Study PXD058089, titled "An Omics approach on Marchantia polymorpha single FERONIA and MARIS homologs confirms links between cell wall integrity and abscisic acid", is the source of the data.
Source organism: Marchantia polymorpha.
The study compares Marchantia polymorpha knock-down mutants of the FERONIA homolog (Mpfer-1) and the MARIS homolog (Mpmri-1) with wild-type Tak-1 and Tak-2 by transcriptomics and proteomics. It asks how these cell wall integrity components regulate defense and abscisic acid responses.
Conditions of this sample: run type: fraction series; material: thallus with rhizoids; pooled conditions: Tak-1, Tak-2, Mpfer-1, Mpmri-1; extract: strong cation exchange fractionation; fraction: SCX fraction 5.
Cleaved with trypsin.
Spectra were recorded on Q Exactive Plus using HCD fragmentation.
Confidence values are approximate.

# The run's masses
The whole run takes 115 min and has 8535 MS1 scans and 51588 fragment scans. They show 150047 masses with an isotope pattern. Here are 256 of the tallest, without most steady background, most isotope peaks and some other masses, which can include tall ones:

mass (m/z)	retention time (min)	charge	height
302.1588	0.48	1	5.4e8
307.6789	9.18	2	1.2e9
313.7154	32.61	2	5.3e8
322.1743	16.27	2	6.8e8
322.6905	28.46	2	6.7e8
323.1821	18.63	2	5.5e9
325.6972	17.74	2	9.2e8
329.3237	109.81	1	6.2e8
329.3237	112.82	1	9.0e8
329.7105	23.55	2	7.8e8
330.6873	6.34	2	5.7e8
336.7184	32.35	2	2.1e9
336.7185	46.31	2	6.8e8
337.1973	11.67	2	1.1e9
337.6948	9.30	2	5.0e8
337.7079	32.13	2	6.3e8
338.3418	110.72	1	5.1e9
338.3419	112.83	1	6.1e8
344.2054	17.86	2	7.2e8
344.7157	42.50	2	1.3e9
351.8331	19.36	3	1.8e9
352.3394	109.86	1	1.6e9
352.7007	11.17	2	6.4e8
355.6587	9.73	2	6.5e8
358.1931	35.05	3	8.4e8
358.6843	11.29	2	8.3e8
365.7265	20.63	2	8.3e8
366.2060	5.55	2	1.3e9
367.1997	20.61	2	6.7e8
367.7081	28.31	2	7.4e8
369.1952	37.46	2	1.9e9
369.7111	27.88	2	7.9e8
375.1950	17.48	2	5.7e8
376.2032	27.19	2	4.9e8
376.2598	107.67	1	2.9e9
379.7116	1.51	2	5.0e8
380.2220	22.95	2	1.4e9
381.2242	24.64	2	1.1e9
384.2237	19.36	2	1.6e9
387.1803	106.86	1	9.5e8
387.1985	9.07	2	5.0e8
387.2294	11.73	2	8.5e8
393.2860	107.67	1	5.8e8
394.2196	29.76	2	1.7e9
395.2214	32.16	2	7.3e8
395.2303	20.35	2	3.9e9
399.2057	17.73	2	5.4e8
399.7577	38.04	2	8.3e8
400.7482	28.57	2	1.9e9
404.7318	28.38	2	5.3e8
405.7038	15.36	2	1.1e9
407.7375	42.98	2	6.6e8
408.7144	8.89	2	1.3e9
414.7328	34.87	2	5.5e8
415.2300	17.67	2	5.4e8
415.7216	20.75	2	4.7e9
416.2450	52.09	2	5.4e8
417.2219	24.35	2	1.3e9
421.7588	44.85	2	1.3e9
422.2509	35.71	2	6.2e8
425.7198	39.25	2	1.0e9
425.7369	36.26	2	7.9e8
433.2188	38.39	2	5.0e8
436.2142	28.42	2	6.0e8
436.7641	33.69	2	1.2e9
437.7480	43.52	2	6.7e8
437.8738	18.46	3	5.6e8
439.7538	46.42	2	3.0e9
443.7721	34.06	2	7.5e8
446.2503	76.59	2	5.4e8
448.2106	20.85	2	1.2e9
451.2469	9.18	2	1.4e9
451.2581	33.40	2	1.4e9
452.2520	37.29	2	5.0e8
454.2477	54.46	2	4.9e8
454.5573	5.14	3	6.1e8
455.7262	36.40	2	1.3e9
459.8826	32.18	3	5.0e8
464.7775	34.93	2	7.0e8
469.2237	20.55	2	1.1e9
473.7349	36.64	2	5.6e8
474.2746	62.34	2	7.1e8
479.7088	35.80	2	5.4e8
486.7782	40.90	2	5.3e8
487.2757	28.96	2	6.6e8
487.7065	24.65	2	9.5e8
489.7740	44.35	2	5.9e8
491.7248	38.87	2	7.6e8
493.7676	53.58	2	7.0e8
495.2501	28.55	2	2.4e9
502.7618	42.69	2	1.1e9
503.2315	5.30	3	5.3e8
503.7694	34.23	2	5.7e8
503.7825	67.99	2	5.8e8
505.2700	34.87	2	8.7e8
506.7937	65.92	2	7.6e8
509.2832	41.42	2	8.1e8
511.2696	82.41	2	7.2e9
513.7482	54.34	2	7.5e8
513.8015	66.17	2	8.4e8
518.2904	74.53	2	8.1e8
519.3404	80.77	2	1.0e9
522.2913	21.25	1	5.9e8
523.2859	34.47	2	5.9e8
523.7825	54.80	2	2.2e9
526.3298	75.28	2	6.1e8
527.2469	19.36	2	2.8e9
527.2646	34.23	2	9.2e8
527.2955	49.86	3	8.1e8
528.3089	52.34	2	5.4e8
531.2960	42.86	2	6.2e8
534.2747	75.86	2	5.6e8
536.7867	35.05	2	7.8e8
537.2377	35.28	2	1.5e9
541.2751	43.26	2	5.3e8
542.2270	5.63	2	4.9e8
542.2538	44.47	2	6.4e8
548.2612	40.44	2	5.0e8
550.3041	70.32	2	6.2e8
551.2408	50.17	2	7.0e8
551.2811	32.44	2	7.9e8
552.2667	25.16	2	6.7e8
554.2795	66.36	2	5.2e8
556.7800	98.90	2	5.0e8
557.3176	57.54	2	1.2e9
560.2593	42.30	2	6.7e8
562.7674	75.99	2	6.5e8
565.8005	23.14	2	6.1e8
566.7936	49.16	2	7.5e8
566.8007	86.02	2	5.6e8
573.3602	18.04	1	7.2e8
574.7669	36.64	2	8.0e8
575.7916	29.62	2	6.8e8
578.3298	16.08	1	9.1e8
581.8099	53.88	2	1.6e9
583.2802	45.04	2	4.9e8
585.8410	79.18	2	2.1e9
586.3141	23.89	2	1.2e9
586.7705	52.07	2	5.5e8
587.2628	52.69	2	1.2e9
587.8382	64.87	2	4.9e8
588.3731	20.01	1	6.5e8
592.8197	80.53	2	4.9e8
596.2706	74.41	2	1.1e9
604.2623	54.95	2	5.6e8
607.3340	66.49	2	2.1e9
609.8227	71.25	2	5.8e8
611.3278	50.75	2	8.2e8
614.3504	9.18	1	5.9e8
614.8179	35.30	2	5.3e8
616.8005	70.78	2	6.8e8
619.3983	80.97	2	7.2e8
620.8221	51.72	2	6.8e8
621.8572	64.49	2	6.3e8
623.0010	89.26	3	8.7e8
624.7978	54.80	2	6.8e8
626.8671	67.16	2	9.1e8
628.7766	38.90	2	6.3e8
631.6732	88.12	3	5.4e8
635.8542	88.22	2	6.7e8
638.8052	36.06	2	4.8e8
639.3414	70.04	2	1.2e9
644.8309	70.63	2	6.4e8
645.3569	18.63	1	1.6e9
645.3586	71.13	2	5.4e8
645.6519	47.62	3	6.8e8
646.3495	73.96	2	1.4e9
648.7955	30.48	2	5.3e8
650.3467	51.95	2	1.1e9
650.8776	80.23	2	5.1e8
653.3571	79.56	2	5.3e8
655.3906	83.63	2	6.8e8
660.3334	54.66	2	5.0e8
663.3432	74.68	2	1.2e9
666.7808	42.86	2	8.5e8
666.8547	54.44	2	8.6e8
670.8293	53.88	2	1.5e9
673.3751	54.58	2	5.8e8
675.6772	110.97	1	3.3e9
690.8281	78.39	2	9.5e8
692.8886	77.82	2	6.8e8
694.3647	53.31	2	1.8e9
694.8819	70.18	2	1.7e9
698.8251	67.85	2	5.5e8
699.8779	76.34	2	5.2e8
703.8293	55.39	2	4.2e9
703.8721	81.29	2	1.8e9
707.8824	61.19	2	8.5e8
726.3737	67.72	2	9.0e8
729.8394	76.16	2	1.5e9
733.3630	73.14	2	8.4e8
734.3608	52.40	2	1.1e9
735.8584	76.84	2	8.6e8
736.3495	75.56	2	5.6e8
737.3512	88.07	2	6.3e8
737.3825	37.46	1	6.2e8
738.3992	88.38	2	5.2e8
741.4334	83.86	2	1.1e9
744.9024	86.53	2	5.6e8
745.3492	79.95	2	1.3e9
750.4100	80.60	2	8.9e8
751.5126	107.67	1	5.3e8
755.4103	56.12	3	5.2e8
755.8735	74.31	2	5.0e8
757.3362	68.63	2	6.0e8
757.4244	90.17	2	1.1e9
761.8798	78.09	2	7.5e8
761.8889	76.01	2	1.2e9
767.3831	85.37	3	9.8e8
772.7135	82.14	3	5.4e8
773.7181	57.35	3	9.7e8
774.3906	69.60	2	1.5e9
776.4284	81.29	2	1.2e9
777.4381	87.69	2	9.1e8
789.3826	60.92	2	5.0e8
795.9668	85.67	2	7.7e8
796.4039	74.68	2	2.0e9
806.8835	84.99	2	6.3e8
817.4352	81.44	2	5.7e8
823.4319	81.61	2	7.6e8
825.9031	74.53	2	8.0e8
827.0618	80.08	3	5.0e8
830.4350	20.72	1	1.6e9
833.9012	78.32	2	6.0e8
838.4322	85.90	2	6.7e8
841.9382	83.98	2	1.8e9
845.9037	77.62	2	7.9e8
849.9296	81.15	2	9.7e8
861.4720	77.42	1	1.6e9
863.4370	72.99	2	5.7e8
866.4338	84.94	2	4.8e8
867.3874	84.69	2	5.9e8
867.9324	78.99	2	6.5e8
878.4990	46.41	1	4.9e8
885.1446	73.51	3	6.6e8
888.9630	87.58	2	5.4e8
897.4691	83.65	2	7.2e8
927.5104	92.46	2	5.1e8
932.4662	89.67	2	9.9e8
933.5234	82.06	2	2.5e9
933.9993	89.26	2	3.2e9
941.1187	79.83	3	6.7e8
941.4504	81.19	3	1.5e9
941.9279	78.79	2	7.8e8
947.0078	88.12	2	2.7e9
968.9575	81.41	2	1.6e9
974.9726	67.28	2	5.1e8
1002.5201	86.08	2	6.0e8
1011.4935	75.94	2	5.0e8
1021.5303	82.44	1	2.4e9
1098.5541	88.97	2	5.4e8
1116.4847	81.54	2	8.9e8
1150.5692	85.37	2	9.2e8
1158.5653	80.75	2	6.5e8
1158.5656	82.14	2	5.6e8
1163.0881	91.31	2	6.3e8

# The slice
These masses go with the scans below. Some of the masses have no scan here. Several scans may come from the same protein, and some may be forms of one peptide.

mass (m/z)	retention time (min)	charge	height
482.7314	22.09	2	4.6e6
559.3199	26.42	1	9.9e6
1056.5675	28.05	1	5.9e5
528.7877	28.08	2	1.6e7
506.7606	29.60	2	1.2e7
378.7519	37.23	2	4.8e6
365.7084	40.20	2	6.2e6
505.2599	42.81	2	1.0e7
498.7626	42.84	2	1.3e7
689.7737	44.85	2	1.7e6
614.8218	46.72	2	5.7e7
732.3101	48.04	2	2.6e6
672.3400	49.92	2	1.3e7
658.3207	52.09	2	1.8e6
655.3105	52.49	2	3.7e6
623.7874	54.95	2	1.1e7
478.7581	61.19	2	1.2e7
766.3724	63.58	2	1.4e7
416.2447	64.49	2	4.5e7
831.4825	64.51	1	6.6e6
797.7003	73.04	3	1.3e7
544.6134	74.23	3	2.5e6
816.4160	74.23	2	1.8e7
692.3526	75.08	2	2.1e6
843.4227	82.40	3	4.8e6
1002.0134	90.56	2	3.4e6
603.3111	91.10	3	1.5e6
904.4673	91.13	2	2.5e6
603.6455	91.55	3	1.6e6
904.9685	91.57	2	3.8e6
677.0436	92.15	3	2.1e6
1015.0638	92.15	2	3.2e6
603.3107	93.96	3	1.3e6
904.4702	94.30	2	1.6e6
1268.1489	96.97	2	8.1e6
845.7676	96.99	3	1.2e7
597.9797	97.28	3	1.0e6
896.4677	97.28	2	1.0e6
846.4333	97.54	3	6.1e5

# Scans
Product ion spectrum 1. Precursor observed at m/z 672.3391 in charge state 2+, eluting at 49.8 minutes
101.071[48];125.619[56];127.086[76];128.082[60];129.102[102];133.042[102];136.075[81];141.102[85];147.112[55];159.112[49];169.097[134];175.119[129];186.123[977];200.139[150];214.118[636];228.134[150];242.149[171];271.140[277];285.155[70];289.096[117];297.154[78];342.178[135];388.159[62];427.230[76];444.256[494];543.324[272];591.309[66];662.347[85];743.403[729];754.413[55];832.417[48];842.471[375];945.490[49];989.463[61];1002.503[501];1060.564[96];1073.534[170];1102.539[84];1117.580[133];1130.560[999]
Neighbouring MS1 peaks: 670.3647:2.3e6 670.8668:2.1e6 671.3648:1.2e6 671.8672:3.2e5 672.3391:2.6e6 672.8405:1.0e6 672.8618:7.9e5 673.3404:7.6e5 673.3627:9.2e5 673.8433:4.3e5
First choice: NVGAC[+57.0215]VAEVPTAR [high, 99%]
Ion assignments: 1130.560 = y11, 186.123 = a2, 743.403 = y7, 214.118 = b2, 1002.503 = y9, 444.256 = y4, 842.471 = y8, 271.140 = b3, 543.324 = y5, 1073.534 = y10, 228.134 = internal VGA, 342.178 = b4, 175.119 = y1, 289.096 = internal GAC[+57.0215], 133.042 = Imm-C(cam), 427.230 = y4-NH3

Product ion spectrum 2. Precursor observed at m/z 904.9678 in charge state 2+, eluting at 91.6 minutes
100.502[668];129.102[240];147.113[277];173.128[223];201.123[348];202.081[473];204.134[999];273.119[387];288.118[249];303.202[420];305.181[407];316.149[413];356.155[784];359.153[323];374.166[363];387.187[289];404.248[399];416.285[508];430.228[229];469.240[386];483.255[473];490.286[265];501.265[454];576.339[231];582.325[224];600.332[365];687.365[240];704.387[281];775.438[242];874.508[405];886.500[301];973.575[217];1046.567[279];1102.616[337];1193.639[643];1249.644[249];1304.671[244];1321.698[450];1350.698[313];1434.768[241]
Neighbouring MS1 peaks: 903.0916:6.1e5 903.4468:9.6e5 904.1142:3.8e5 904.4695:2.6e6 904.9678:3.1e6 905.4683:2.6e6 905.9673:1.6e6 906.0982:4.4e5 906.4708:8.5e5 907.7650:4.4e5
First choice: VTDAATM[+15.9949]EVVEMVLVGK with an M+1 precursor [high, 99%]
Ion assignments: 204.134 = y2, 416.285 = y4, 303.202 = y3, 316.149 = b3, 874.508 = y8, 201.123 = b2, 1102.616 = y10, 359.153 = internal TDAA, 1350.698 = y12, 387.187 = b4, 147.113 = y1, 1249.644 = y11, 288.118 = internal TDA, 775.438 = y7, 129.102 = y1-H2O, 173.128 = a2, 973.575 = y9

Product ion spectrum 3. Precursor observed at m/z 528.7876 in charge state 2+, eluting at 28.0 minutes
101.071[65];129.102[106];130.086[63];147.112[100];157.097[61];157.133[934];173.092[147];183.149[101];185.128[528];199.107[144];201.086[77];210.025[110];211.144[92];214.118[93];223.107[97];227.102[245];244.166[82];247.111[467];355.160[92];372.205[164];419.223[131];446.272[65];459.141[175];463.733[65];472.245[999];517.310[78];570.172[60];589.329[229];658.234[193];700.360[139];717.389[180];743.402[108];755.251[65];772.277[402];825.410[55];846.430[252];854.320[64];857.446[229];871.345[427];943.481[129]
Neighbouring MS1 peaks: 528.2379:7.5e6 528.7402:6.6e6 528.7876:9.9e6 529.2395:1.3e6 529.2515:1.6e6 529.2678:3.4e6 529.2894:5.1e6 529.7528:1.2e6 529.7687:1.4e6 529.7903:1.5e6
First choice: LPEQGISNAK [high, 99%]
Ion assignments: 472.245 = y9(2+), 846.430 = y8, 589.329 = y6, 717.389 = y7, 700.360 = y7-NH3, 419.223 = y4, 943.481 = y9, 129.102 = y1-H2O, 183.149 = a2, 147.112 = y1, 355.160 = internal PEQ, 211.144 = b2, 101.071 = Imm-Q, 463.733 = y9-NH3(2+), 130.086 = y1-NH3
Probably co-isolated: AEGGPEAASLR/2 at m/z 529.27, with 201.086 = b2, 446.272 = y4, 517.310 = y5, 743.402 = y7, 857.446 = y9

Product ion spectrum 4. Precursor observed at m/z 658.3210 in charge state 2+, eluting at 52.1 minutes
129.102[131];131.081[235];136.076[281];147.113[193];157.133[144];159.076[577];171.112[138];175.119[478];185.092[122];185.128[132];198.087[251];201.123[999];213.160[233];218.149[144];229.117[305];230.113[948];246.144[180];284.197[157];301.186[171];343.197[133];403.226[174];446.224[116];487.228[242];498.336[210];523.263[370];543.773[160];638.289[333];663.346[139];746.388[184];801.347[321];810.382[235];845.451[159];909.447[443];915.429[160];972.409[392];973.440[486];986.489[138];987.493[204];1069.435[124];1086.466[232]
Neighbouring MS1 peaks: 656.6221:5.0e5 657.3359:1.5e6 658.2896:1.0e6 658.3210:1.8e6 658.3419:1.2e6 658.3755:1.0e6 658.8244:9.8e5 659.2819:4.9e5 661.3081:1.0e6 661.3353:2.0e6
First choice: SAALYM[+15.9949]M[+15.9949]INAAK [high, 99%]
Ion assignments: 201.123 = y2-NH3, 230.113 = b3, 159.076 = b2, 973.440 = y8, 909.447 = y8-CH4SO, 136.076 = Imm-Y, 487.228 = y8(2+), 131.081 = a2, 810.382 = y7, 147.113 = y1, 746.388 = y7-CH4SO, 403.226 = y4, 543.773 = y9(2+), 157.133 = internal AL-CO, 218.149 = y2, 663.346 = y6, 343.197 = b4, 185.128 = internal AL, 129.102 = y1-H2O
Probably co-isolated: DLNGNYDSFNR/2 at m/z 657.79, with 175.119 = y1, 229.117 = b2, 523.263 = y4, 638.289 = y5, 801.347 = y6, 972.409 = y8

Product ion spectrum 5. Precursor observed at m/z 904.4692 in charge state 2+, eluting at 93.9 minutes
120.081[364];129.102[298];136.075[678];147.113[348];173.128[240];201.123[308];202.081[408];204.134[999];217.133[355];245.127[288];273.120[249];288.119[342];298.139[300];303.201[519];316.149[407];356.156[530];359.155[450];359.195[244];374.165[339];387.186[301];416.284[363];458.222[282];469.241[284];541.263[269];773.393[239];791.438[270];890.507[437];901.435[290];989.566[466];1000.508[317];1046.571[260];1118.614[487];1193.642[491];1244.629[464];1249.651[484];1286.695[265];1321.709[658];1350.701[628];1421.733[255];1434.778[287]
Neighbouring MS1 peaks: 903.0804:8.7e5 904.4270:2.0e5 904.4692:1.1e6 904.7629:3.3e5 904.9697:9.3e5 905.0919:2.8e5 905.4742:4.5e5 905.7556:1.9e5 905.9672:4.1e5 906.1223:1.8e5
First choice: VTDAATMEVVEM[+15.9949]VLVGK [fairly high, 90%]
Ion assignments: 204.134 = y2, 1350.701 = y12, 303.201 = y3, 1118.614 = y10, 1249.651 = y11, 989.566 = y9, 359.155 = internal TDAA, 890.507 = y8, 316.149 = b3, 416.284 = y4, 147.113 = y1, 288.119 = internal TDA, 201.123 = b2, 387.186 = b4, 298.139 = b3-H2O, 129.102 = y1-H2O, 458.222 = b5, 791.438 = y7, 541.263 = b6-H2O, 1286.695 = y12-CH4SO, 1421.733 = y13, 173.128 = a2
Probably co-isolated: NSATIQFQTLDVTLEK/2 at m/z 904.47, with 202.081 = b2, 273.120 = b3, 374.165 = b4, 1046.571 = y9, 1193.642 = y10, 1434.778 = y12

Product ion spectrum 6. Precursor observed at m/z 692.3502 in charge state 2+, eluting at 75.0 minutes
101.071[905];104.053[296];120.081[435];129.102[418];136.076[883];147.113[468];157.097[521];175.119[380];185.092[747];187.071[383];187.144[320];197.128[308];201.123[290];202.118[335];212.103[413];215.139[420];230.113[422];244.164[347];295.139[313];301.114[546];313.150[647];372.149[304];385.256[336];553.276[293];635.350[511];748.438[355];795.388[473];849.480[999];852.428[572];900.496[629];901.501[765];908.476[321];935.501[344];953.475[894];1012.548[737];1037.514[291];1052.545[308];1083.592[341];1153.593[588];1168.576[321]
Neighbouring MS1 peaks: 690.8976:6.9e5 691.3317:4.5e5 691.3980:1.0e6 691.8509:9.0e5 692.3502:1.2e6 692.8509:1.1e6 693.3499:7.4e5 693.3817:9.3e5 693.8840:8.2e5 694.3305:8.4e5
First choice: DANAYTLSYPIR [high, 99%]
Ion assignments: 849.480 = y7, 136.076 = Imm-Y, 1012.548 = y8, 301.114 = b3, 635.350 = y5, 187.071 = b2, 175.119 = y1, 748.438 = y6, 1083.592 = y9, 385.256 = y3, 372.149 = b4

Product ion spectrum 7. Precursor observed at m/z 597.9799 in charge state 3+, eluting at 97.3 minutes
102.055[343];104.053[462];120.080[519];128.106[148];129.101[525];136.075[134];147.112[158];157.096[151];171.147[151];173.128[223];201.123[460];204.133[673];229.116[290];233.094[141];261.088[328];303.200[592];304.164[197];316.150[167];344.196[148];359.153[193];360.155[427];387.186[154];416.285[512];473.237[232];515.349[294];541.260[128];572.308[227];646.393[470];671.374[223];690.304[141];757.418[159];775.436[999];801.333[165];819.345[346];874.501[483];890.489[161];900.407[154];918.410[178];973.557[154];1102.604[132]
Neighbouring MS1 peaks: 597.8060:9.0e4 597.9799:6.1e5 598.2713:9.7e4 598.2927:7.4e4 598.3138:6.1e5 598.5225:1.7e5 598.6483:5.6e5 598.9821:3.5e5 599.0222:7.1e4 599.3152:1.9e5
Relative to scan 5, this peptide measures about 16.01 Da lighter. Shared peaks include scan 5's b2, b3, b4, y1, y2, y3 and y4. Moved by the same mass: scan 5's y7 to 775.436, y8 to 874.501, y9 to 973.557, y10 to 1102.604.
First choice: VTDAATMEVVEMVLVGK [high, 99%]
Ion assignments: 775.436 = y7, 204.133 = y2, 303.200 = y3, 129.101 = y1-H2O, 416.285 = y4, 874.501 = y8, 646.393 = y6, 104.053 = Imm-M, 201.123 = b2, 360.155 = internal MEV, 819.345 = b8, 102.055 = Imm-E, 261.088 = internal ME, 515.349 = y5, 229.116 = internal EV, 473.237 = internal EMVL, 173.128 = a2, 359.153 = internal TDAA, 918.410 = b9, 316.150 = b3, 801.333 = b8-H2O, 757.418 = y7-H2O, 147.112 = y1, 387.186 = b4, 973.557 = y9, 900.407 = b9-H2O, 157.096 = internal VG, 344.196 = internal MVL, 233.094 = internal TM, 690.304 = b7, 1102.604 = y10, 541.260 = b6-H2O

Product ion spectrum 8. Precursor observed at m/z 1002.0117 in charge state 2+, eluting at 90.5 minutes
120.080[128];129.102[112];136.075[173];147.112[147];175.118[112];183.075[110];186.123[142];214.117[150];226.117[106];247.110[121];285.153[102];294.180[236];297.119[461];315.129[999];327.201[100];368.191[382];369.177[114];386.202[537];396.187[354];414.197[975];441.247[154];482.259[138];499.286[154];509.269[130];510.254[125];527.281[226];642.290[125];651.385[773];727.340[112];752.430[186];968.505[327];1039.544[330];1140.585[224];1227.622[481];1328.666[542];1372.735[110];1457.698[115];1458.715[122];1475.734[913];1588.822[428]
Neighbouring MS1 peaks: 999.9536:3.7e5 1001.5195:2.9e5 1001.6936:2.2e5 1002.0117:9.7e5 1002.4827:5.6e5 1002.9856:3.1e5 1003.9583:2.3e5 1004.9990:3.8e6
First choice: EANVIFTSTASETPLFFK with an M+1 precursor [high, 99%]
Ion assignments: 315.129 = b3, 414.197 = b4, 1475.734 = y13, 651.385 = y5, 1328.666 = y12, 386.202 = a4, 1227.622 = y11, 297.119 = b3-H2O, 1588.822 = y14, 396.187 = b4-H2O, 1039.544 = y9, 968.505 = y8, 294.180 = y2, 527.281 = b5, 1140.585 = y10, 752.430 = y6, 499.286 = a5, 441.247 = y3, 214.117 = internal NV, 147.112 = y1, 186.123 = internal NV-CO, 509.269 = b5-H2O, 120.080 = Imm-F, 510.254 = b5-NH3, 1458.715 = y13-NH3, 129.102 = y1-H2O, 183.075 = b2-H2O, 285.153 = internal ANV, 327.201 = internal NVI

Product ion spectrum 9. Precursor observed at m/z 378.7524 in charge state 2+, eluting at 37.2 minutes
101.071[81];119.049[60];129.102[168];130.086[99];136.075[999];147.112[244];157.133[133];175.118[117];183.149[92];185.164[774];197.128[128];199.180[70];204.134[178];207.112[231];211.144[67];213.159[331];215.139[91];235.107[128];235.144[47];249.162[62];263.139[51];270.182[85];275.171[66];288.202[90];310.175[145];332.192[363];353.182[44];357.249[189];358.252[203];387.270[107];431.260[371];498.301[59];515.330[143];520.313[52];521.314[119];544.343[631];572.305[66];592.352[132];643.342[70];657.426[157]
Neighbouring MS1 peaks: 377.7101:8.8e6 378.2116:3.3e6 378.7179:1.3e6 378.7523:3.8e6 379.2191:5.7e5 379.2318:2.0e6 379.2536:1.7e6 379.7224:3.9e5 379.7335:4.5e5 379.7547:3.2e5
First choice: VLIVGAGK [high, 99%]
Ion assignments: 185.164 = a2, 544.343 = y6, 431.260 = y5, 332.192 = y4, 213.159 = b2, 147.112 = y1, 204.134 = y2, 129.102 = y1-H2O, 657.426 = y7, 130.086 = y1-NH3, 270.182 = internal IVG, 275.171 = y3

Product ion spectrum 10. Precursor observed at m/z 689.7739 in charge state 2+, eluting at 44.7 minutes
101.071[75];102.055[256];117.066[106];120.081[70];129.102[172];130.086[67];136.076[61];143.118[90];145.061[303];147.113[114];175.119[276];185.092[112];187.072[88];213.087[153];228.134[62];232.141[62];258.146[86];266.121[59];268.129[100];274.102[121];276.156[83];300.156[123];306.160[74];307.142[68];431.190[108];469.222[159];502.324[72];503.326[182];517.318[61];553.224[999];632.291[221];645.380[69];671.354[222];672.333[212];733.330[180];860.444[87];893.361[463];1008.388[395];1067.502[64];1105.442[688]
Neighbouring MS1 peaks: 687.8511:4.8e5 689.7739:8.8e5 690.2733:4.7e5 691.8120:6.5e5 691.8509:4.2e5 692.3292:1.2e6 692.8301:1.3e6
First choice: SGEPDC[+57.0215]TYYMR [high, 99%]
Ion assignments: 553.224 = y8(2+), 1105.442 = y8, 893.361 = y6, 1008.388 = y7, 145.061 = b2, 175.119 = y1, 102.055 = Imm-E, 632.291 = y4, 733.330 = y5, 469.222 = y3, 213.087 = internal PD, 274.102 = b3, 185.092 = internal PD-CO, 117.066 = a2, 187.072 = internal GE, 306.160 = y2, 136.076 = Imm-Y

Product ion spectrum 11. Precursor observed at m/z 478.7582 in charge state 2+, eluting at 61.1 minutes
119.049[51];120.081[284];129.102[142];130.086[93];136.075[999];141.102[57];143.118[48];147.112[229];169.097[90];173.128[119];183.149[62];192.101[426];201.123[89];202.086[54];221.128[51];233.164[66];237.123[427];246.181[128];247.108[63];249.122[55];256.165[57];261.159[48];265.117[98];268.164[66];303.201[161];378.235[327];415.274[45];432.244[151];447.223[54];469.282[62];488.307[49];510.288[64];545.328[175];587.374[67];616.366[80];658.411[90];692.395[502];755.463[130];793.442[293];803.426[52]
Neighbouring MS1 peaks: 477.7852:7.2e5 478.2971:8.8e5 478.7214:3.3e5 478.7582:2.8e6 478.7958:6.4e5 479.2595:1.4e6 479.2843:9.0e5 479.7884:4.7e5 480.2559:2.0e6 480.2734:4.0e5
First choice: YTFIEGVK [high, 99%]
Ion assignments: 136.075 = Imm-Y, 692.395 = y6, 237.123 = a2, 793.442 = y7, 120.081 = Imm-F, 147.112 = y1, 545.328 = y5, 303.201 = y3, 432.244 = y4, 129.102 = y1-H2O, 246.181 = y2, 265.117 = b2, 130.086 = y1-NH3, 233.164 = internal FI-CO, 247.108 = b2-H2O, 249.122 = internal TF, 447.223 = internal FIEG, 221.128 = internal TF-CO, 261.159 = internal FI

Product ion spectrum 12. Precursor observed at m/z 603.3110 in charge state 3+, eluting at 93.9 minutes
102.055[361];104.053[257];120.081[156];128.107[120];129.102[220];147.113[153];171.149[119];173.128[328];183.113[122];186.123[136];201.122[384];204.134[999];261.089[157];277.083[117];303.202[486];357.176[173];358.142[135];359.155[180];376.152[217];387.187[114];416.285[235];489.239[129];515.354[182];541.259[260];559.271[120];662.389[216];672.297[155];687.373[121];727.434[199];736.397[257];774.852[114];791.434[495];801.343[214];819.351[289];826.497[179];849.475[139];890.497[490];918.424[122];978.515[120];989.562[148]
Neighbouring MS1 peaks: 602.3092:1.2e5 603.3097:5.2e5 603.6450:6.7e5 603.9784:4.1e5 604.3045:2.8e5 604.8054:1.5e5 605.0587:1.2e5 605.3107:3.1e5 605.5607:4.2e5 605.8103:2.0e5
The same neutral mass as scan 5, at another charge and at about the same time. Shared peaks include that scan's b4, y1, y2, y3, y4, y7, y8 and y9.
First choice: VTDAATMEVVEM[+15.9949]VLVGK [high, 99%]
Ion assignments: 204.134 = y2, 791.434 = y7, 890.497 = y8, 303.202 = y3, 201.122 = b2, 102.055 = Imm-E, 173.128 = a2, 819.351 = b8, 541.259 = b6-H2O, 104.053 = Imm-M, 416.285 = y4, 129.102 = y1-H2O, 376.152 = internal VEM[+15.9949], 662.389 = y6, 801.343 = b8-H2O, 727.434 = y7-CH4SO, 515.354 = y5, 359.155 = internal TDAA, 826.497 = y8-CH4SO, 261.089 = internal ME, 672.297 = b7-H2O, 147.113 = y1, 989.562 = y9, 186.123 = y2-H2O, 358.142 = internal VEM[+15.9949]-H2O, 489.239 = internal EM[+15.9949]VL, 918.424 = b9, 183.113 = b2-H2O, 559.271 = b6, 277.083 = internal EM[+15.9949], 387.187 = b4

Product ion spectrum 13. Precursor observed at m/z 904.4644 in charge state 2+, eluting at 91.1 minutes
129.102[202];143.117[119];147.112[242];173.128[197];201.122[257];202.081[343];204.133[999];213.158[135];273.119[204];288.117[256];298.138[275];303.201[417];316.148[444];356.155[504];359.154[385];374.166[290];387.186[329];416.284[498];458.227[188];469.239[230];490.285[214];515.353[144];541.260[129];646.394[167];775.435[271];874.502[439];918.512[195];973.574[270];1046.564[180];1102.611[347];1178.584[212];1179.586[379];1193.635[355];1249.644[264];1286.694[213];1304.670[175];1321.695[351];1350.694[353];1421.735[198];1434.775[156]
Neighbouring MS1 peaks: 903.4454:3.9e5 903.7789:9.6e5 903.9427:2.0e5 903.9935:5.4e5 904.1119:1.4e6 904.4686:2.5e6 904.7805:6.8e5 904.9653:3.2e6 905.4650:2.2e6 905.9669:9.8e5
Same neutral mass as scan 12, in a different charge state, but 3 min earlier. A modification may sit on another residue here, which would move the fragments between the two sites. Shared peaks include scan 12's b2, b4, y1, y2, y3, y4 and y5.
First choice: VTDAATM[+15.9949]EVVEMVLVGK [high, 99%]
Ion assignments: 204.133 = y2, 416.284 = y4, 316.148 = b3, 874.502 = y8, 303.201 = y3, 359.154 = internal TDAA, 1350.694 = y12, 1102.611 = y10, 387.186 = b4, 298.138 = b3-H2O, 775.435 = y7, 973.574 = y9, 1249.644 = y11, 201.122 = b2, 288.117 = internal TDA, 147.112 = y1, 1286.694 = y12-CH4SO, 129.102 = y1-H2O, 1421.735 = y13, 173.128 = a2, 458.227 = b5, 646.394 = y6, 515.353 = y5, 213.158 = internal VL, 541.260 = b6-H2O

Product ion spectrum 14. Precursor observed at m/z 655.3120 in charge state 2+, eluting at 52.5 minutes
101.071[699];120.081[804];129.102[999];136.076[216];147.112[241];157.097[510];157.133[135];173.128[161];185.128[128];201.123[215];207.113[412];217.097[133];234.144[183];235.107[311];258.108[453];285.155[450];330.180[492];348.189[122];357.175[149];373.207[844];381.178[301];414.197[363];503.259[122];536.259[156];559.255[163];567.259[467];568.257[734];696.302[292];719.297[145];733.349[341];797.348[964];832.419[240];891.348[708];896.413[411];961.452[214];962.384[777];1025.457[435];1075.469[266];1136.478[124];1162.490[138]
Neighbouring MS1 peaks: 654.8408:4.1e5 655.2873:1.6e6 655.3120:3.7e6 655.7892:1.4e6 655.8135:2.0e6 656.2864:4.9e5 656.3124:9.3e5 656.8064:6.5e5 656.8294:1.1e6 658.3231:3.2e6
First choice: GVQEVTEWM[+15.9949]SK [fairly high, 90%]
Ion assignments: 129.102 = a2, 797.348 = y6, 568.257 = y9-H2O(2+), 101.071 = Imm-Q, 157.097 = b2, 567.259 = y4, 258.108 = internal QE, 285.155 = b3, 1025.457 = y8, 896.413 = y7, 414.197 = b4, 733.349 = y6-CH4SO, 381.178 = y3, 696.302 = y5, 147.112 = y1, 832.419 = y7-CH4SO, 201.123 = internal VT, 234.144 = y2, 173.128 = internal VT-CO, 357.175 = internal VQE, 503.259 = y4-CH4SO

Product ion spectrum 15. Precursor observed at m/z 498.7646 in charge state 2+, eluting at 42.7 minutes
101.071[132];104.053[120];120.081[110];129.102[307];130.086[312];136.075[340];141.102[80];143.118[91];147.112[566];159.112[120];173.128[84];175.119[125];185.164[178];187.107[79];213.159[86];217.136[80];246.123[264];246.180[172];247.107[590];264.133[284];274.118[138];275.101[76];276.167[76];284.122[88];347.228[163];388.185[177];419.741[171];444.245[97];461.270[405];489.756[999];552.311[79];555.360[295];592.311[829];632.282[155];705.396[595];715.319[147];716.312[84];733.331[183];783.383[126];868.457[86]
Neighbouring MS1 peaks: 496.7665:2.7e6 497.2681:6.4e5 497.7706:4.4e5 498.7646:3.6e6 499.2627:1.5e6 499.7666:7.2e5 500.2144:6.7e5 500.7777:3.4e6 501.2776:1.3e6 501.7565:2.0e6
First choice: QYLMNTVK [high, 99%]
Ion assignments: 489.756 = p-H2O(2+), 592.311 = y5, 705.396 = y6, 147.112 = y1, 461.270 = y4, 136.075 = Imm-Y, 130.086 = y1-NH3, 129.102 = y1-H2O, 264.133 = a2, 733.331 = b6-H2O, 388.185 = b3-NH3, 246.180 = y2, 347.228 = y3, 632.282 = b5-H2O, 274.118 = b2-H2O, 101.071 = a1, 104.053 = Imm-M, 444.245 = y4-NH3, 868.457 = y7, 275.101 = b2-NH3

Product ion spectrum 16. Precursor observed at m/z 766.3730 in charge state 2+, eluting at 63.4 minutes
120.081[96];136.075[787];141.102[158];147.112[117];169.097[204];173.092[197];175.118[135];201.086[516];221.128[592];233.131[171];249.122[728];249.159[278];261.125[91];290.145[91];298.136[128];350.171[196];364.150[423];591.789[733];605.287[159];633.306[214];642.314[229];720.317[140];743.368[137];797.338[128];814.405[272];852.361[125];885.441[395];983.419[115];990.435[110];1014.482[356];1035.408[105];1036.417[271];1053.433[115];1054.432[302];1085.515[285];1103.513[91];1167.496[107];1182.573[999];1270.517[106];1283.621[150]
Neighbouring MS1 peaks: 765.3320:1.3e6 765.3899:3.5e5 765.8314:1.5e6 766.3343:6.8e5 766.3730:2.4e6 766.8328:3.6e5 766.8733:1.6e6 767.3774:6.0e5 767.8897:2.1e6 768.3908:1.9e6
First choice: TFTPAEAANRPEDL [high, 99%]
Ion assignments: 1182.573 = y11, 591.789 = y11(2+), 249.122 = b2, 221.128 = a2, 201.086 = internal AE, 885.441 = y8, 1014.482 = y9, 1085.515 = y10, 814.405 = y7, 642.314 = y12(2+), 633.306 = y12-H2O(2+), 169.097 = internal PA, 173.092 = internal AE-CO, 350.171 = b3, 141.102 = internal PA-CO, 1283.621 = y12, 743.368 = y6, 120.081 = Imm-F

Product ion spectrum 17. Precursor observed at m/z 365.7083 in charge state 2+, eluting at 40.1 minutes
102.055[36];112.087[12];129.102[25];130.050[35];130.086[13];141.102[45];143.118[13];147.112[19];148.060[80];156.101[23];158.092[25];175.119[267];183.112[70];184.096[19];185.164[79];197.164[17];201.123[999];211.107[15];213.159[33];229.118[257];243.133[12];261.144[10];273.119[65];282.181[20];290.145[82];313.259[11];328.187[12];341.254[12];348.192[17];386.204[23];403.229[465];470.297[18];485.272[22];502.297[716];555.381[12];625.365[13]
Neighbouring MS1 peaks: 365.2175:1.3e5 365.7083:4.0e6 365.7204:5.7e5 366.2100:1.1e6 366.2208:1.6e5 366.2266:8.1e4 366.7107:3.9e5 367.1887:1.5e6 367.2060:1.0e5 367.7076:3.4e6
First choice: not identified

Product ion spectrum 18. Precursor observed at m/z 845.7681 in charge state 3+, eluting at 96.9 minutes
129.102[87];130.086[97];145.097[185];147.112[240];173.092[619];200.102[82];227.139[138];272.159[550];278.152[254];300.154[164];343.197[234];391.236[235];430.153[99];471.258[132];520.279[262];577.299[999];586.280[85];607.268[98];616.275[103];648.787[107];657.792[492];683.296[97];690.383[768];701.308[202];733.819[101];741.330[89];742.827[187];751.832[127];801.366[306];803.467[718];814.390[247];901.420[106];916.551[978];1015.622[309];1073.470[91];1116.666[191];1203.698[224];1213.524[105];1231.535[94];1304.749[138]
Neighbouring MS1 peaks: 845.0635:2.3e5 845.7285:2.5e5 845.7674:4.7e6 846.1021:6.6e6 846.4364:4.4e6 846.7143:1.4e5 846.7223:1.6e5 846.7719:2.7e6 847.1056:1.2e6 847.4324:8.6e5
First choice: TAVAQDDISGDGTTSTVLLIGELMK [high, 99%]
Ion assignments: 577.299 = y5, 916.551 = y8, 690.383 = y6, 803.467 = y7, 173.092 = b2, 272.159 = b3, 1015.622 = y9, 520.279 = y4, 278.152 = y2, 814.390 = b8, 147.112 = y1, 391.236 = y3, 343.197 = b4, 1203.698 = y11, 701.308 = b7, 1116.666 = y10, 145.097 = a2, 300.154 = internal IGE, 1304.749 = y12, 471.258 = b5, 901.420 = b9, 1213.524 = b13-H2O, 430.153 = internal AQDD, 130.086 = y1-NH3, 683.296 = b7-H2O, 1231.535 = b13, 1073.470 = b11, 129.102 = y1-H2O, 586.280 = b6, 200.102 = internal AQ

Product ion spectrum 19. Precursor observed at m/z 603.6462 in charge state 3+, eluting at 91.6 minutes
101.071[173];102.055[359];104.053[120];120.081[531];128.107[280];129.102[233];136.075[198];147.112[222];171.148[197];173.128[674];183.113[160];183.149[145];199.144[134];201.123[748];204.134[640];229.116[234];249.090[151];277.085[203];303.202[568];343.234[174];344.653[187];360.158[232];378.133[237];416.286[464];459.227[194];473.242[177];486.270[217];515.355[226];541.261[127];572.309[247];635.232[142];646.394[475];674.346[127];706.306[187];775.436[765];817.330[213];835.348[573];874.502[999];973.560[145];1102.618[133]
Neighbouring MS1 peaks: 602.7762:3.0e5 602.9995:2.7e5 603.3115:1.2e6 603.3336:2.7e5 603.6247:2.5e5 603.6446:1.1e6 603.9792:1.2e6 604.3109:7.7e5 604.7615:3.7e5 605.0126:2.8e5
First choice: VTDAATM[+15.9949]EVVEMVLVGK with an M+1 precursor [high, 99%]
Ion assignments: 874.502 = y8, 775.436 = y7, 201.123 = b2, 173.128 = a2, 204.134 = y2, 835.348 = b8, 303.202 = y3, 646.394 = y6, 416.286 = y4, 102.055 = Imm-E, 378.133 = internal TM[+15.9949]E, 229.116 = internal EV, 129.102 = y1-H2O, 360.158 = internal VEM, 515.355 = y5, 147.112 = y1, 817.330 = b8-H2O, 277.085 = internal M[+15.9949]E, 171.148 = internal VV-CO, 459.227 = internal VVEM, 706.306 = b7, 473.242 = internal EMVL, 183.113 = b2-H2O, 249.090 = internal TM[+15.9949], 199.144 = internal VV, 1102.618 = y10, 541.261 = b6-H2O, 104.053 = Imm-M

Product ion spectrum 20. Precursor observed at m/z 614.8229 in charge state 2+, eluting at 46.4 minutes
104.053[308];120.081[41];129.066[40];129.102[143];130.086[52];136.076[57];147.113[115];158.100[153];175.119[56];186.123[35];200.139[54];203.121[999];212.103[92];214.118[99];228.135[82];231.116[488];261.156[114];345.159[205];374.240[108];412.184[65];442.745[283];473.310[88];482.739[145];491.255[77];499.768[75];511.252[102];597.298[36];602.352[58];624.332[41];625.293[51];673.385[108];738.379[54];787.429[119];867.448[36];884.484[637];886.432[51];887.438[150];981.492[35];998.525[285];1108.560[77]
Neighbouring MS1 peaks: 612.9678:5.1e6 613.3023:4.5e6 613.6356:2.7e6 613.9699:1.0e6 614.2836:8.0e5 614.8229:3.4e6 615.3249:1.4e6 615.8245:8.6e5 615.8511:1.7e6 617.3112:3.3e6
First choice: MVNPNAEVLNK [high, 99%]
Ion assignments: 203.121 = a2, 884.484 = y8, 231.116 = b2, 104.053 = Imm-M, 998.525 = y9, 442.745 = y8(2+), 345.159 = b3, 129.102 = y1-H2O, 787.429 = y7, 147.113 = y1, 261.156 = y2, 673.385 = y6, 374.240 = y3, 511.252 = internal PNAEV, 214.118 = internal VN, 212.103 = internal NP, 473.310 = y4, 228.135 = internal LN, 491.255 = y9-NH3(2+), 499.768 = y9(2+), 412.184 = internal PNAE, 602.352 = y5, 200.139 = internal LN-CO, 130.086 = y1-NH3, 624.332 = internal PNAEVL, 867.448 = y8-NH3, 186.123 = internal VN-CO, 981.492 = y9-NH3

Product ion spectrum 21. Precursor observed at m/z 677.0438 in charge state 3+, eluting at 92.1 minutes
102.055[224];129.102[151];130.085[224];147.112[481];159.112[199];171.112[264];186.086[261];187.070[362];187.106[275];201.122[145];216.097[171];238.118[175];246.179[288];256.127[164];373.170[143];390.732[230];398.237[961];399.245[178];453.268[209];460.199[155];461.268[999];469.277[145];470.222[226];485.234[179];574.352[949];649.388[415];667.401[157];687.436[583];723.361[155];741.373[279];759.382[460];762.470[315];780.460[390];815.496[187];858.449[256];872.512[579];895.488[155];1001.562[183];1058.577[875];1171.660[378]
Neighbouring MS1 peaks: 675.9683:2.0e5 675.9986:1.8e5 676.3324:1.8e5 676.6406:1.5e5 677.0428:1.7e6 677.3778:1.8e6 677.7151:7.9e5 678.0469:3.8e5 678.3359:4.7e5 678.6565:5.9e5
First choice: VSSGLDSLVLGEGQILSQVK [high, 99%]
Ion assignments: 461.268 = y4, 574.352 = y5, 1058.577 = y10, 687.436 = y6, 872.512 = y8, 147.112 = y1, 759.382 = b8, 1171.660 = y11, 187.070 = internal GE, 246.179 = y2, 741.373 = b8-H2O, 187.106 = b2, 171.112 = internal GL, 186.086 = internal GQ, 858.449 = b9, 130.085 = y1-NH3, 102.055 = Imm-E, 159.112 = a2, 815.496 = y7, 1001.562 = y9, 399.245 = y7-H2O(2+), 216.097 = internal SQ, 256.127 = b3-H2O, 129.102 = y1-H2O, 201.122 = internal SL, 373.170 = internal SGLD

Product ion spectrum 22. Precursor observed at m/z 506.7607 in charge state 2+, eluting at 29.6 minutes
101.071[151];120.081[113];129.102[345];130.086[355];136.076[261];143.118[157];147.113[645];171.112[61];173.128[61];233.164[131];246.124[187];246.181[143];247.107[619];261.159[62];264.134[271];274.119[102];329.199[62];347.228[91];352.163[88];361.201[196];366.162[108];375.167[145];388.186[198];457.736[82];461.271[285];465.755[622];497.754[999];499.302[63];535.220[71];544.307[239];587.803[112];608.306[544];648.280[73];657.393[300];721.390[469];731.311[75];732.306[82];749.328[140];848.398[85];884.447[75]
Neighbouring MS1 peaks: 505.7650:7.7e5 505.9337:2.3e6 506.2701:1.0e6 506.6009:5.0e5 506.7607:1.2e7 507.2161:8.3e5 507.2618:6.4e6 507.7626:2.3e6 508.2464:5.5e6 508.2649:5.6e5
Compared with scan 15, this peptide measures about 15.99 Da heavier. Shared peaks include that scan's y1, y2, y3 and y4. Shifted by that mass: scan 15's y5 to 608.306, y6 to 721.390, y7 to 884.447.
First choice: QYLM[+15.9949]NTVK [high, 99%]
Ion assignments: 497.754 = p-H2O(2+), 147.113 = y1, 608.306 = y5, 721.390 = y6, 130.086 = y1-NH3, 129.102 = y1-H2O, 657.393 = y6-CH4SO, 461.271 = y4, 264.134 = a2, 136.076 = Imm-Y, 544.307 = y5-CH4SO, 388.186 = b3-NH3, 361.201 = y6(2+), 101.071 = a1, 375.167 = internal LM[+15.9949]N, 246.181 = y2, 749.328 = b6-H2O, 274.119 = b2-H2O, 347.228 = y3, 848.398 = b7-H2O, 884.447 = y7, 648.280 = b5-H2O, 535.220 = b4-NH3, 329.199 = y6-CH4SO(2+)

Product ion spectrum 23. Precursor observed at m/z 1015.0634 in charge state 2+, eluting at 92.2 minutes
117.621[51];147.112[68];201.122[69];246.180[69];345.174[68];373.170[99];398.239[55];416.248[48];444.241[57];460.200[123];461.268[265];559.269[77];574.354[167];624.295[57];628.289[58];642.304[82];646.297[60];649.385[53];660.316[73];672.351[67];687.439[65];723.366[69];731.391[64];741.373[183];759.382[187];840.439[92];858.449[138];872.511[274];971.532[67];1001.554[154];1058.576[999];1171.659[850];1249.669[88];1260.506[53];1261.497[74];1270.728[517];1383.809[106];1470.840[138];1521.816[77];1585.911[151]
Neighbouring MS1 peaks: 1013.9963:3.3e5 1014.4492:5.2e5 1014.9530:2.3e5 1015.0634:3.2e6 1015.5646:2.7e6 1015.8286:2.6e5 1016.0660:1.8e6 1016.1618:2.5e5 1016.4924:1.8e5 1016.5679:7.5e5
The same neutral mass as scan 21, at another charge and at about the same time. Recurring here: that scan's y2, y4, y5, y6, y8, y9, y10 and y11.
First choice: VSSGLDSLVLGEGQILSQVK [high, 99%]
Ion assignments: 1058.576 = y10, 1171.659 = y11, 1270.728 = y12, 872.511 = y8, 461.268 = y4, 759.382 = b8, 741.373 = b8-H2O, 574.354 = y5, 1001.554 = y9, 1470.840 = y14, 858.449 = b9, 1383.809 = y13, 373.170 = internal SGLD, 840.439 = b9-H2O, 559.269 = b6, 201.122 = internal SL, 246.180 = y2, 147.112 = y1, 345.174 = internal SSGL, 971.532 = b10, 687.439 = y6, 731.391 = a8, 646.297 = b7, 628.289 = b7-H2O, 444.241 = b5, 416.248 = a5

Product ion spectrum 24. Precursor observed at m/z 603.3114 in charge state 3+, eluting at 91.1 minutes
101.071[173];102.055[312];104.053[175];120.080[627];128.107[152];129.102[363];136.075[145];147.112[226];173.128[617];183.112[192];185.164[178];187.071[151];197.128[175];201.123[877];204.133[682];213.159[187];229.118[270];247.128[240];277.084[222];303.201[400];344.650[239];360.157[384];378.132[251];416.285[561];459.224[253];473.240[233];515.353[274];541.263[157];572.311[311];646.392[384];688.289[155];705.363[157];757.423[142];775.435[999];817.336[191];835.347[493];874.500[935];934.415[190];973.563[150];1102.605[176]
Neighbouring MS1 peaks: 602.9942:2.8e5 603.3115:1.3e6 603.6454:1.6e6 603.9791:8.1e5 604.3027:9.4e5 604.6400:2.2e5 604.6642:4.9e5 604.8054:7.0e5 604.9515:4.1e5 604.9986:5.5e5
The same precursor as scan 12, but 3 min earlier. A modification may sit on another residue here, which would move the fragments between the two sites. Shared peaks include that scan's b2, y1, y2, y3, y4 and y5.
First choice: VTDAATM[+15.9949]EVVEMVLVGK [high, 99%]
Ion assignments: 775.435 = y7, 874.500 = y8, 201.123 = b2, 204.133 = y2, 173.128 = a2, 416.285 = y4, 835.347 = b8, 303.201 = y3, 646.392 = y6, 360.157 = internal VEM, 129.102 = y1-H2O, 102.055 = Imm-E, 515.353 = y5, 229.118 = internal EV, 459.224 = internal VVEM, 378.132 = internal TM[+15.9949]E, 473.240 = internal EMVL, 147.112 = y1, 277.084 = internal M[+15.9949]E, 183.112 = b2-H2O, 817.336 = b8-H2O, 934.415 = b9, 213.159 = internal VL, 185.164 = internal VL-CO, 1102.605 = y10, 104.053 = Imm-M, 541.263 = b6-H2O, 688.289 = b7-H2O, 187.071 = internal DA, 973.563 = y9, 757.423 = y7-H2O

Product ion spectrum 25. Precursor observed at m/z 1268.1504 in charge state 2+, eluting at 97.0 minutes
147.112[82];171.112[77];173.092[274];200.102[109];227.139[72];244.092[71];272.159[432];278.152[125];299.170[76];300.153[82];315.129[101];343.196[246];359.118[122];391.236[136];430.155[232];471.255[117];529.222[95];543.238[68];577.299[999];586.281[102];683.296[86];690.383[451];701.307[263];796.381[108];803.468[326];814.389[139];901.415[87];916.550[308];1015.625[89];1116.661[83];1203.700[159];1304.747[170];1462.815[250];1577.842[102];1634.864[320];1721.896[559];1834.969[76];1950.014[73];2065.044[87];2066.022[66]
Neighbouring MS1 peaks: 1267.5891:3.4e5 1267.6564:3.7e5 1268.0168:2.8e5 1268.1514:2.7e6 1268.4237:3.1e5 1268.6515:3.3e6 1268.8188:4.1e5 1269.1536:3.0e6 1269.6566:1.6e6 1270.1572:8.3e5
The same neutral mass as scan 18, at another charge and at about the same time. Recurring here: that scan's y5, y6, y7, y8, y9, y10, y11 and y12.
First choice: TAVAQDDISGDGTTSTVLLIGELMK [high, 99%]
Ion assignments: 577.299 = y5, 1721.896 = y17, 690.383 = y6, 272.159 = b3, 803.468 = y7, 1634.864 = y16, 916.550 = y8, 173.092 = b2, 701.307 = b7, 1462.815 = y14, 343.196 = b4, 430.155 = internal AQDD, 1304.747 = y12, 1203.700 = y11, 814.389 = b8, 391.236 = y3, 278.152 = y2, 359.118 = internal QDD, 471.255 = b5, 200.102 = internal AQ, 796.381 = b8-H2O, 1577.842 = y15, 586.281 = b6, 315.129 = internal AQD, 1015.625 = y9, 901.415 = b9, 2065.044 = y20, 683.296 = b7-H2O, 1116.661 = y10, 147.112 = y1, 300.153 = internal IGE, 171.112 = internal AV, 1834.969 = y18, 299.170 = internal VAQ, 1950.014 = y19, 244.092 = internal QD

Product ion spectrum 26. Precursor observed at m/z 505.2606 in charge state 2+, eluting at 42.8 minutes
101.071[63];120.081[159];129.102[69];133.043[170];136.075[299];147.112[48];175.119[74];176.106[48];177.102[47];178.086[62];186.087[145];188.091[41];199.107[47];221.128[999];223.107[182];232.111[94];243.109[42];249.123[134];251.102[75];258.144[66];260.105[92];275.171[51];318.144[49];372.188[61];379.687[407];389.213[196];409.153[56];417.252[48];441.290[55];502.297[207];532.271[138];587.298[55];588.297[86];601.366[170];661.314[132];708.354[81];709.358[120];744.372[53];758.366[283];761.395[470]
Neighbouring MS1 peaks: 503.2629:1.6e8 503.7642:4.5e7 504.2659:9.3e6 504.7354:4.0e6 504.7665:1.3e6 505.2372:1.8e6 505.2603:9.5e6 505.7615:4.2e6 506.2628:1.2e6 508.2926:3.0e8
First choice: TFC[+57.0215]VINQK [high, 99%]
Ion assignments: 221.128 = a2, 761.395 = y6, 502.297 = y4, 389.213 = y3, 133.043 = Imm-C(cam), 601.366 = y5, 120.081 = Imm-F, 249.123 = b2, 232.111 = internal C[+57.0215]V-CO, 260.105 = internal C[+57.0215]V, 129.102 = y1-H2O, 258.144 = y2-NH3, 101.071 = Imm-Q, 372.188 = y3-NH3, 409.153 = b3, 744.372 = y6-NH3, 275.171 = y2, 147.112 = y1, 243.109 = internal NQ

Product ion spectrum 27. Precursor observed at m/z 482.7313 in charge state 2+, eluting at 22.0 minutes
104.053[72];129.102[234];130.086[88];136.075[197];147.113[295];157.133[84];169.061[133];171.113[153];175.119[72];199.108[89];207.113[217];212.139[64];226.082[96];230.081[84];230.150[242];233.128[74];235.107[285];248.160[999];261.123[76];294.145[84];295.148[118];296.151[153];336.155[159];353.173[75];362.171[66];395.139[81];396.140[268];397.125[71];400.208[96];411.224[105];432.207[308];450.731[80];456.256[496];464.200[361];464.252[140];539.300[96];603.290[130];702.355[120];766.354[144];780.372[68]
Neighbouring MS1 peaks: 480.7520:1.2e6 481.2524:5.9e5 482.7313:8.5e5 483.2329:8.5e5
First choice: TPYM[+15.9949]PSPR [high, 99%]
Ion assignments: 456.256 = y4, 432.207 = y7(2+), 136.075 = Imm-Y, 171.113 = a2, 766.354 = y6, 603.290 = y5, 702.355 = y6-CH4SO, 400.208 = y7-CH4SO(2+), 199.108 = b2, 450.731 = p-CH4SO(2+), 104.053 = Imm-M, 175.119 = y1, 362.171 = b3

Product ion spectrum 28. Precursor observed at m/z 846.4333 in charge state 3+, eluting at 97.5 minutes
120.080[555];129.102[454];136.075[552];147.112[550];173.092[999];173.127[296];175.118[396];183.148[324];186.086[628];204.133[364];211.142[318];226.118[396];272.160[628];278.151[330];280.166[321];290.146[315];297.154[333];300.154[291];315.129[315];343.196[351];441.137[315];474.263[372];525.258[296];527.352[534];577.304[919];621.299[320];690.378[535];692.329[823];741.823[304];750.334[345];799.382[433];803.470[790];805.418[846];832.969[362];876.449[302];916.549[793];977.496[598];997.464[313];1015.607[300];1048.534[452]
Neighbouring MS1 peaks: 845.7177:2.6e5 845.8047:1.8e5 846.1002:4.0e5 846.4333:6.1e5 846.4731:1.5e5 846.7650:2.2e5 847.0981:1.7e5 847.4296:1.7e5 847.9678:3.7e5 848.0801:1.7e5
First choice: TAVAQDDISGDGTTSTVLLIGELMK with an M+2 precursor [fairly high, 85%]; or something else [very low, 15%]
Ion assignments: 173.092 = b2, 577.304 = y5, 916.549 = y8, 803.470 = y7, 272.160 = b3, 147.112 = y1, 690.378 = y6, 129.102 = y1-H2O, 343.196 = b4, 278.151 = y2, 315.129 = internal AQD, 1015.607 = y9, 300.154 = internal IGE

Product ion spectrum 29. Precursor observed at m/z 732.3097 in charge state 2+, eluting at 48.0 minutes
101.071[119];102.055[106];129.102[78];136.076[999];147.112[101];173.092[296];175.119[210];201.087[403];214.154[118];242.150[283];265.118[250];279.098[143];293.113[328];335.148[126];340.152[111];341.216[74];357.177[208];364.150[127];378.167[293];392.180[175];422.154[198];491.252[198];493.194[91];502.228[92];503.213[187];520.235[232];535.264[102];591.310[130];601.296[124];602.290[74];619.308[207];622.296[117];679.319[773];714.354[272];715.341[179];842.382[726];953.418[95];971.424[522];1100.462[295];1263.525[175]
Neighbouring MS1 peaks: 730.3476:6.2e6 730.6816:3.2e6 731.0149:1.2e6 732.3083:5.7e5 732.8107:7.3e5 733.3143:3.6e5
First choice: AEYEEYGSSIC[+57.0215]R [high, 99%]
Ion assignments: 136.076 = Imm-Y, 679.319 = y6, 842.382 = y7, 971.424 = y8, 201.087 = b2, 293.113 = internal EY, 173.092 = a2, 1100.462 = y9, 265.118 = internal EY-CO, 175.119 = y1, 422.154 = internal EYE, 1263.525 = y10, 364.150 = b3, 335.148 = y2, 622.296 = y5, 102.055 = Imm-E, 535.264 = y4, 953.418 = y8-H2O, 493.194 = b4

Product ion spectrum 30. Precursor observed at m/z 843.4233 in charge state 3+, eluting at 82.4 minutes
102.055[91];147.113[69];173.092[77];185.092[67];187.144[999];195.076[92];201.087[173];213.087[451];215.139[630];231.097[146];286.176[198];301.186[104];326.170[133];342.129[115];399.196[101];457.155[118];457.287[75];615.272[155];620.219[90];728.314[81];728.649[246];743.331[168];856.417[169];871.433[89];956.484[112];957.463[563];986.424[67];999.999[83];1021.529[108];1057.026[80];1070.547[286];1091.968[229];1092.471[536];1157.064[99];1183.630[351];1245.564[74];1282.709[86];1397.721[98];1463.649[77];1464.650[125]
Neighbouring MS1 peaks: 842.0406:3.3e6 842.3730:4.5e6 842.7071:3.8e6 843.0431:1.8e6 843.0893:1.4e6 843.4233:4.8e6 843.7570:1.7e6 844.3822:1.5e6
First choice: TLAENSGLDTQDVLITLQSEHDK with an M+1 precursor [high, 99%]
Ion assignments: 187.144 = a2, 215.139 = b2, 957.463 = y8, 1183.630 = y10, 1070.547 = y9, 286.176 = b3, 201.087 = internal AE, 856.417 = y7, 743.331 = y6, 615.272 = y5, 956.484 = y17(2+), 399.196 = y3, 1157.064 = y21(2+), 1397.721 = y12, 102.055 = Imm-E, 871.433 = y15(2+), 1282.709 = y11, 999.999 = y18(2+), 1057.026 = y19(2+), 173.092 = internal AE-CO, 1245.564 = b12, 147.113 = y1

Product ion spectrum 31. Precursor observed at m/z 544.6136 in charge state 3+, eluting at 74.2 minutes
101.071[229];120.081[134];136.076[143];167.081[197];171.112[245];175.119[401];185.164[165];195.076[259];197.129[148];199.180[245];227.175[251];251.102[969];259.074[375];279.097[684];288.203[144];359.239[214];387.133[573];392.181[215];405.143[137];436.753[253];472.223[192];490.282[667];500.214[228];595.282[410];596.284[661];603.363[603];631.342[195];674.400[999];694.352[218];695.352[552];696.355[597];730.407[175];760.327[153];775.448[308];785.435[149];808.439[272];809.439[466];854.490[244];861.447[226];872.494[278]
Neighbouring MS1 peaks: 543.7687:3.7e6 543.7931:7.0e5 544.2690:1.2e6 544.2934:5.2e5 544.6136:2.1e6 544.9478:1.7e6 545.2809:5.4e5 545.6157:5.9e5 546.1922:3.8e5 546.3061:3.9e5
First choice: EM[+15.9949]QIQNPTAIMIAR [high, 99%]
Ion assignments: 674.400 = y6, 490.282 = y4, 603.363 = y5, 387.133 = b3-H2O, 175.119 = y1, 259.074 = b2-H2O, 775.448 = y7, 872.494 = y8, 436.753 = y8(2+), 854.490 = y8-H2O, 101.071 = Imm-Q, 500.214 = b4-H2O, 359.239 = y3, 760.327 = b6, 405.143 = b3

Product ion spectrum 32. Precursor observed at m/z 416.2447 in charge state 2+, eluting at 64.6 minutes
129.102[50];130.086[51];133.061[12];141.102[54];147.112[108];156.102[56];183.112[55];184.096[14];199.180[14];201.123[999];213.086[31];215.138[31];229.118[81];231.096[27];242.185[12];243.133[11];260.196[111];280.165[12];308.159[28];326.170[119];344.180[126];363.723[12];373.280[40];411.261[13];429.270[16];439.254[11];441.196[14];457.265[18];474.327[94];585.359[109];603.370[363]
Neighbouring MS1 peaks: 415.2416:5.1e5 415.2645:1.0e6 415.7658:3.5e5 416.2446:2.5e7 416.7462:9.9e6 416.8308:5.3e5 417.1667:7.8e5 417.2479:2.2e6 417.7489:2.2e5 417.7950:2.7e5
First choice: DIETLIK [high, 99%]
Ion assignments: 201.123 = a2, 603.370 = y5, 344.180 = internal IET, 326.170 = internal IET-H2O, 260.196 = y2, 585.359 = y5-H2O, 147.112 = y1, 474.327 = y4, 229.118 = b2, 130.086 = y1-NH3, 129.102 = y1-H2O, 373.280 = y3, 215.138 = internal TL, 213.086 = internal ET-H2O, 231.096 = internal ET, 457.265 = internal IETL, 441.196 = b4-H2O, 242.185 = y2-H2O, 243.133 = internal IE

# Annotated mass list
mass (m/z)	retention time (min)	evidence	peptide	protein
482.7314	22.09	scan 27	TPYM[+15.9949]PSPR	C3H1-type domain-containing protein (A0A176VZ11)
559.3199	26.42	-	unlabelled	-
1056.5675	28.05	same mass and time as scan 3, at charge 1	LPEQGISNAK	Glutamyl-tRNA reductase (A0A176VZK7)
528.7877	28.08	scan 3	LPEQGISNAK	Glutamyl-tRNA reductase (A0A176VZK7)
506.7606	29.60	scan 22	QYLM[+15.9949]NTVK	T-complex protein 1 subunit zeta (A0A176VNV5)
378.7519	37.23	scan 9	VLIVGAGK	Glutamyl-tRNA reductase (A0A176VZK7)
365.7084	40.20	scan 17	unlabelled	-
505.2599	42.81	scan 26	TFC[+57.0215]VINQK	T-complex protein 1 subunit zeta (A0A176VNV5)
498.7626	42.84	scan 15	QYLMNTVK	T-complex protein 1 subunit zeta (A0A176VNV5)
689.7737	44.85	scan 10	SGEPDC[+57.0215]TYYMR	C3H1-type domain-containing protein (A0A176VZ11)
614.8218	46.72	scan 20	MVNPNAEVLNK	T-complex protein 1 subunit zeta (A0A176VNV5)
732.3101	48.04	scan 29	AEYEEYGSSIC[+57.0215]R	Actin-related protein 3 (A0AAF6B441)
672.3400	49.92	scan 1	NVGAC[+57.0215]VAEVPTAR	Glutamyl-tRNA reductase (A0A176VZK7)
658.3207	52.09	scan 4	SAALYM[+15.9949]M[+15.9949]INAAK	T-complex protein 1 subunit zeta (A0A176VNV5)
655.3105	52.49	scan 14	GVQEVTEWM[+15.9949]SK	Glutamyl-tRNA reductase (A0A176VZK7)
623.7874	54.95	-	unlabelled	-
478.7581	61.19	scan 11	YTFIEGVK	T-complex protein 1 subunit zeta (A0A176VNV5)
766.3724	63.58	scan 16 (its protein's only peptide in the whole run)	TFTPAEAANRPEDL	BolA-like protein (A0A176VSC0) (rests on one peptide)
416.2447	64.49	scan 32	DIETLIK	acetylglutamate kinase (A0A176VTP7)
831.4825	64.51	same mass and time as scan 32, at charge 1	DIETLIK	acetylglutamate kinase (A0A176VTP7)
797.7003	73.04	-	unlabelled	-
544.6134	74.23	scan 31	EM[+15.9949]QIQNPTAIMIAR	T-complex protein 1 subunit zeta (A0A176VNV5)
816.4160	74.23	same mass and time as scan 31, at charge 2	EM[+15.9949]QIQNPTAIMIAR	T-complex protein 1 subunit zeta (A0A176VNV5)
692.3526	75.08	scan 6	DANAYTLSYPIR	Actin-related protein 3 (A0AAF6B441)
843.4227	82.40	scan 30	TLAENSGLDTQDVLITLQSEHDK with an M+1 precursor	T-complex protein 1 subunit zeta (A0A176VNV5)
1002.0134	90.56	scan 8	EANVIFTSTASETPLFFK with an M+1 precursor	Glutamyl-tRNA reductase (A0A176VZK7)
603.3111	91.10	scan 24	VTDAATM[+15.9949]EVVEMVLVGK	acetylglutamate kinase (A0A176VTP7)
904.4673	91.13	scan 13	VTDAATM[+15.9949]EVVEMVLVGK	acetylglutamate kinase (A0A176VTP7)
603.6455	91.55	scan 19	VTDAATM[+15.9949]EVVEMVLVGK with an M+1 precursor	acetylglutamate kinase (A0A176VTP7)
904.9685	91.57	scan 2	VTDAATM[+15.9949]EVVEMVLVGK with an M+1 precursor	acetylglutamate kinase (A0A176VTP7)
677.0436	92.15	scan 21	VSSGLDSLVLGEGQILSQVK	Glutamyl-tRNA reductase (A0A176VZK7)
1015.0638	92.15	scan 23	VSSGLDSLVLGEGQILSQVK	Glutamyl-tRNA reductase (A0A176VZK7)
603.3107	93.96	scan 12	VTDAATMEVVEM[+15.9949]VLVGK	acetylglutamate kinase (A0A176VTP7)
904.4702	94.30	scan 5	VTDAATMEVVEM[+15.9949]VLVGK	acetylglutamate kinase (A0A176VTP7)
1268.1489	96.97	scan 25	TAVAQDDISGDGTTSTVLLIGELMK	T-complex protein 1 subunit zeta (A0A176VNV5)
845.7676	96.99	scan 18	TAVAQDDISGDGTTSTVLLIGELMK	T-complex protein 1 subunit zeta (A0A176VNV5)
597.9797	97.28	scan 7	VTDAATMEVVEMVLVGK	acetylglutamate kinase (A0A176VTP7)
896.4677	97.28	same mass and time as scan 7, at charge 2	VTDAATMEVVEMVLVGK	acetylglutamate kinase (A0A176VTP7)
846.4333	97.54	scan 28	TAVAQDDISGDGTTSTVLLIGELMK with an M+2 precursor	T-complex protein 1 subunit zeta (A0A176VNV5)

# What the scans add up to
- Scans 1, 3, 8, 9, 14, 21 and 23: 6 peptides of Glutamyl-tRNA reductase (AXG93_2145s1320, A0A176VZK7). These scans cover residues 172-182, 210-229, 284-301, 354-371 and 398-410 of its 558 residues.
- Scans 2, 5, 7, 12, 13, 19, 24 and 32: 2 peptides of acetylglutamate kinase (AXG93_2752s1960, A0A176VTP7). These scans cover residues 152-168 and 277-283 of its 371 residues.
- Scans 4, 11, 15, 18, 20, 22, 25, 26, 28, 30 and 31: 8 peptides of T-complex protein 1 subunit zeta (AXG93_777s1070, A0A176VNV5). These scans cover residues 73-95, 133-171, 359-366, 431-438, 491-498 and 522-544 of its 603 residues.
- Scans 6 and 29: 2 peptides of Actin-related protein 3 (Mp_3g23810, A0AAF6B441). These scans cover residues 97-108 and 424-435 of its 444 residues.
- Scans 10 and 27: 2 peptides of C3H1-type domain-containing protein (AXG93_3217s1430, A0A176VZ11). These scans cover residues 336-346 and 492-499 of its 782 residues.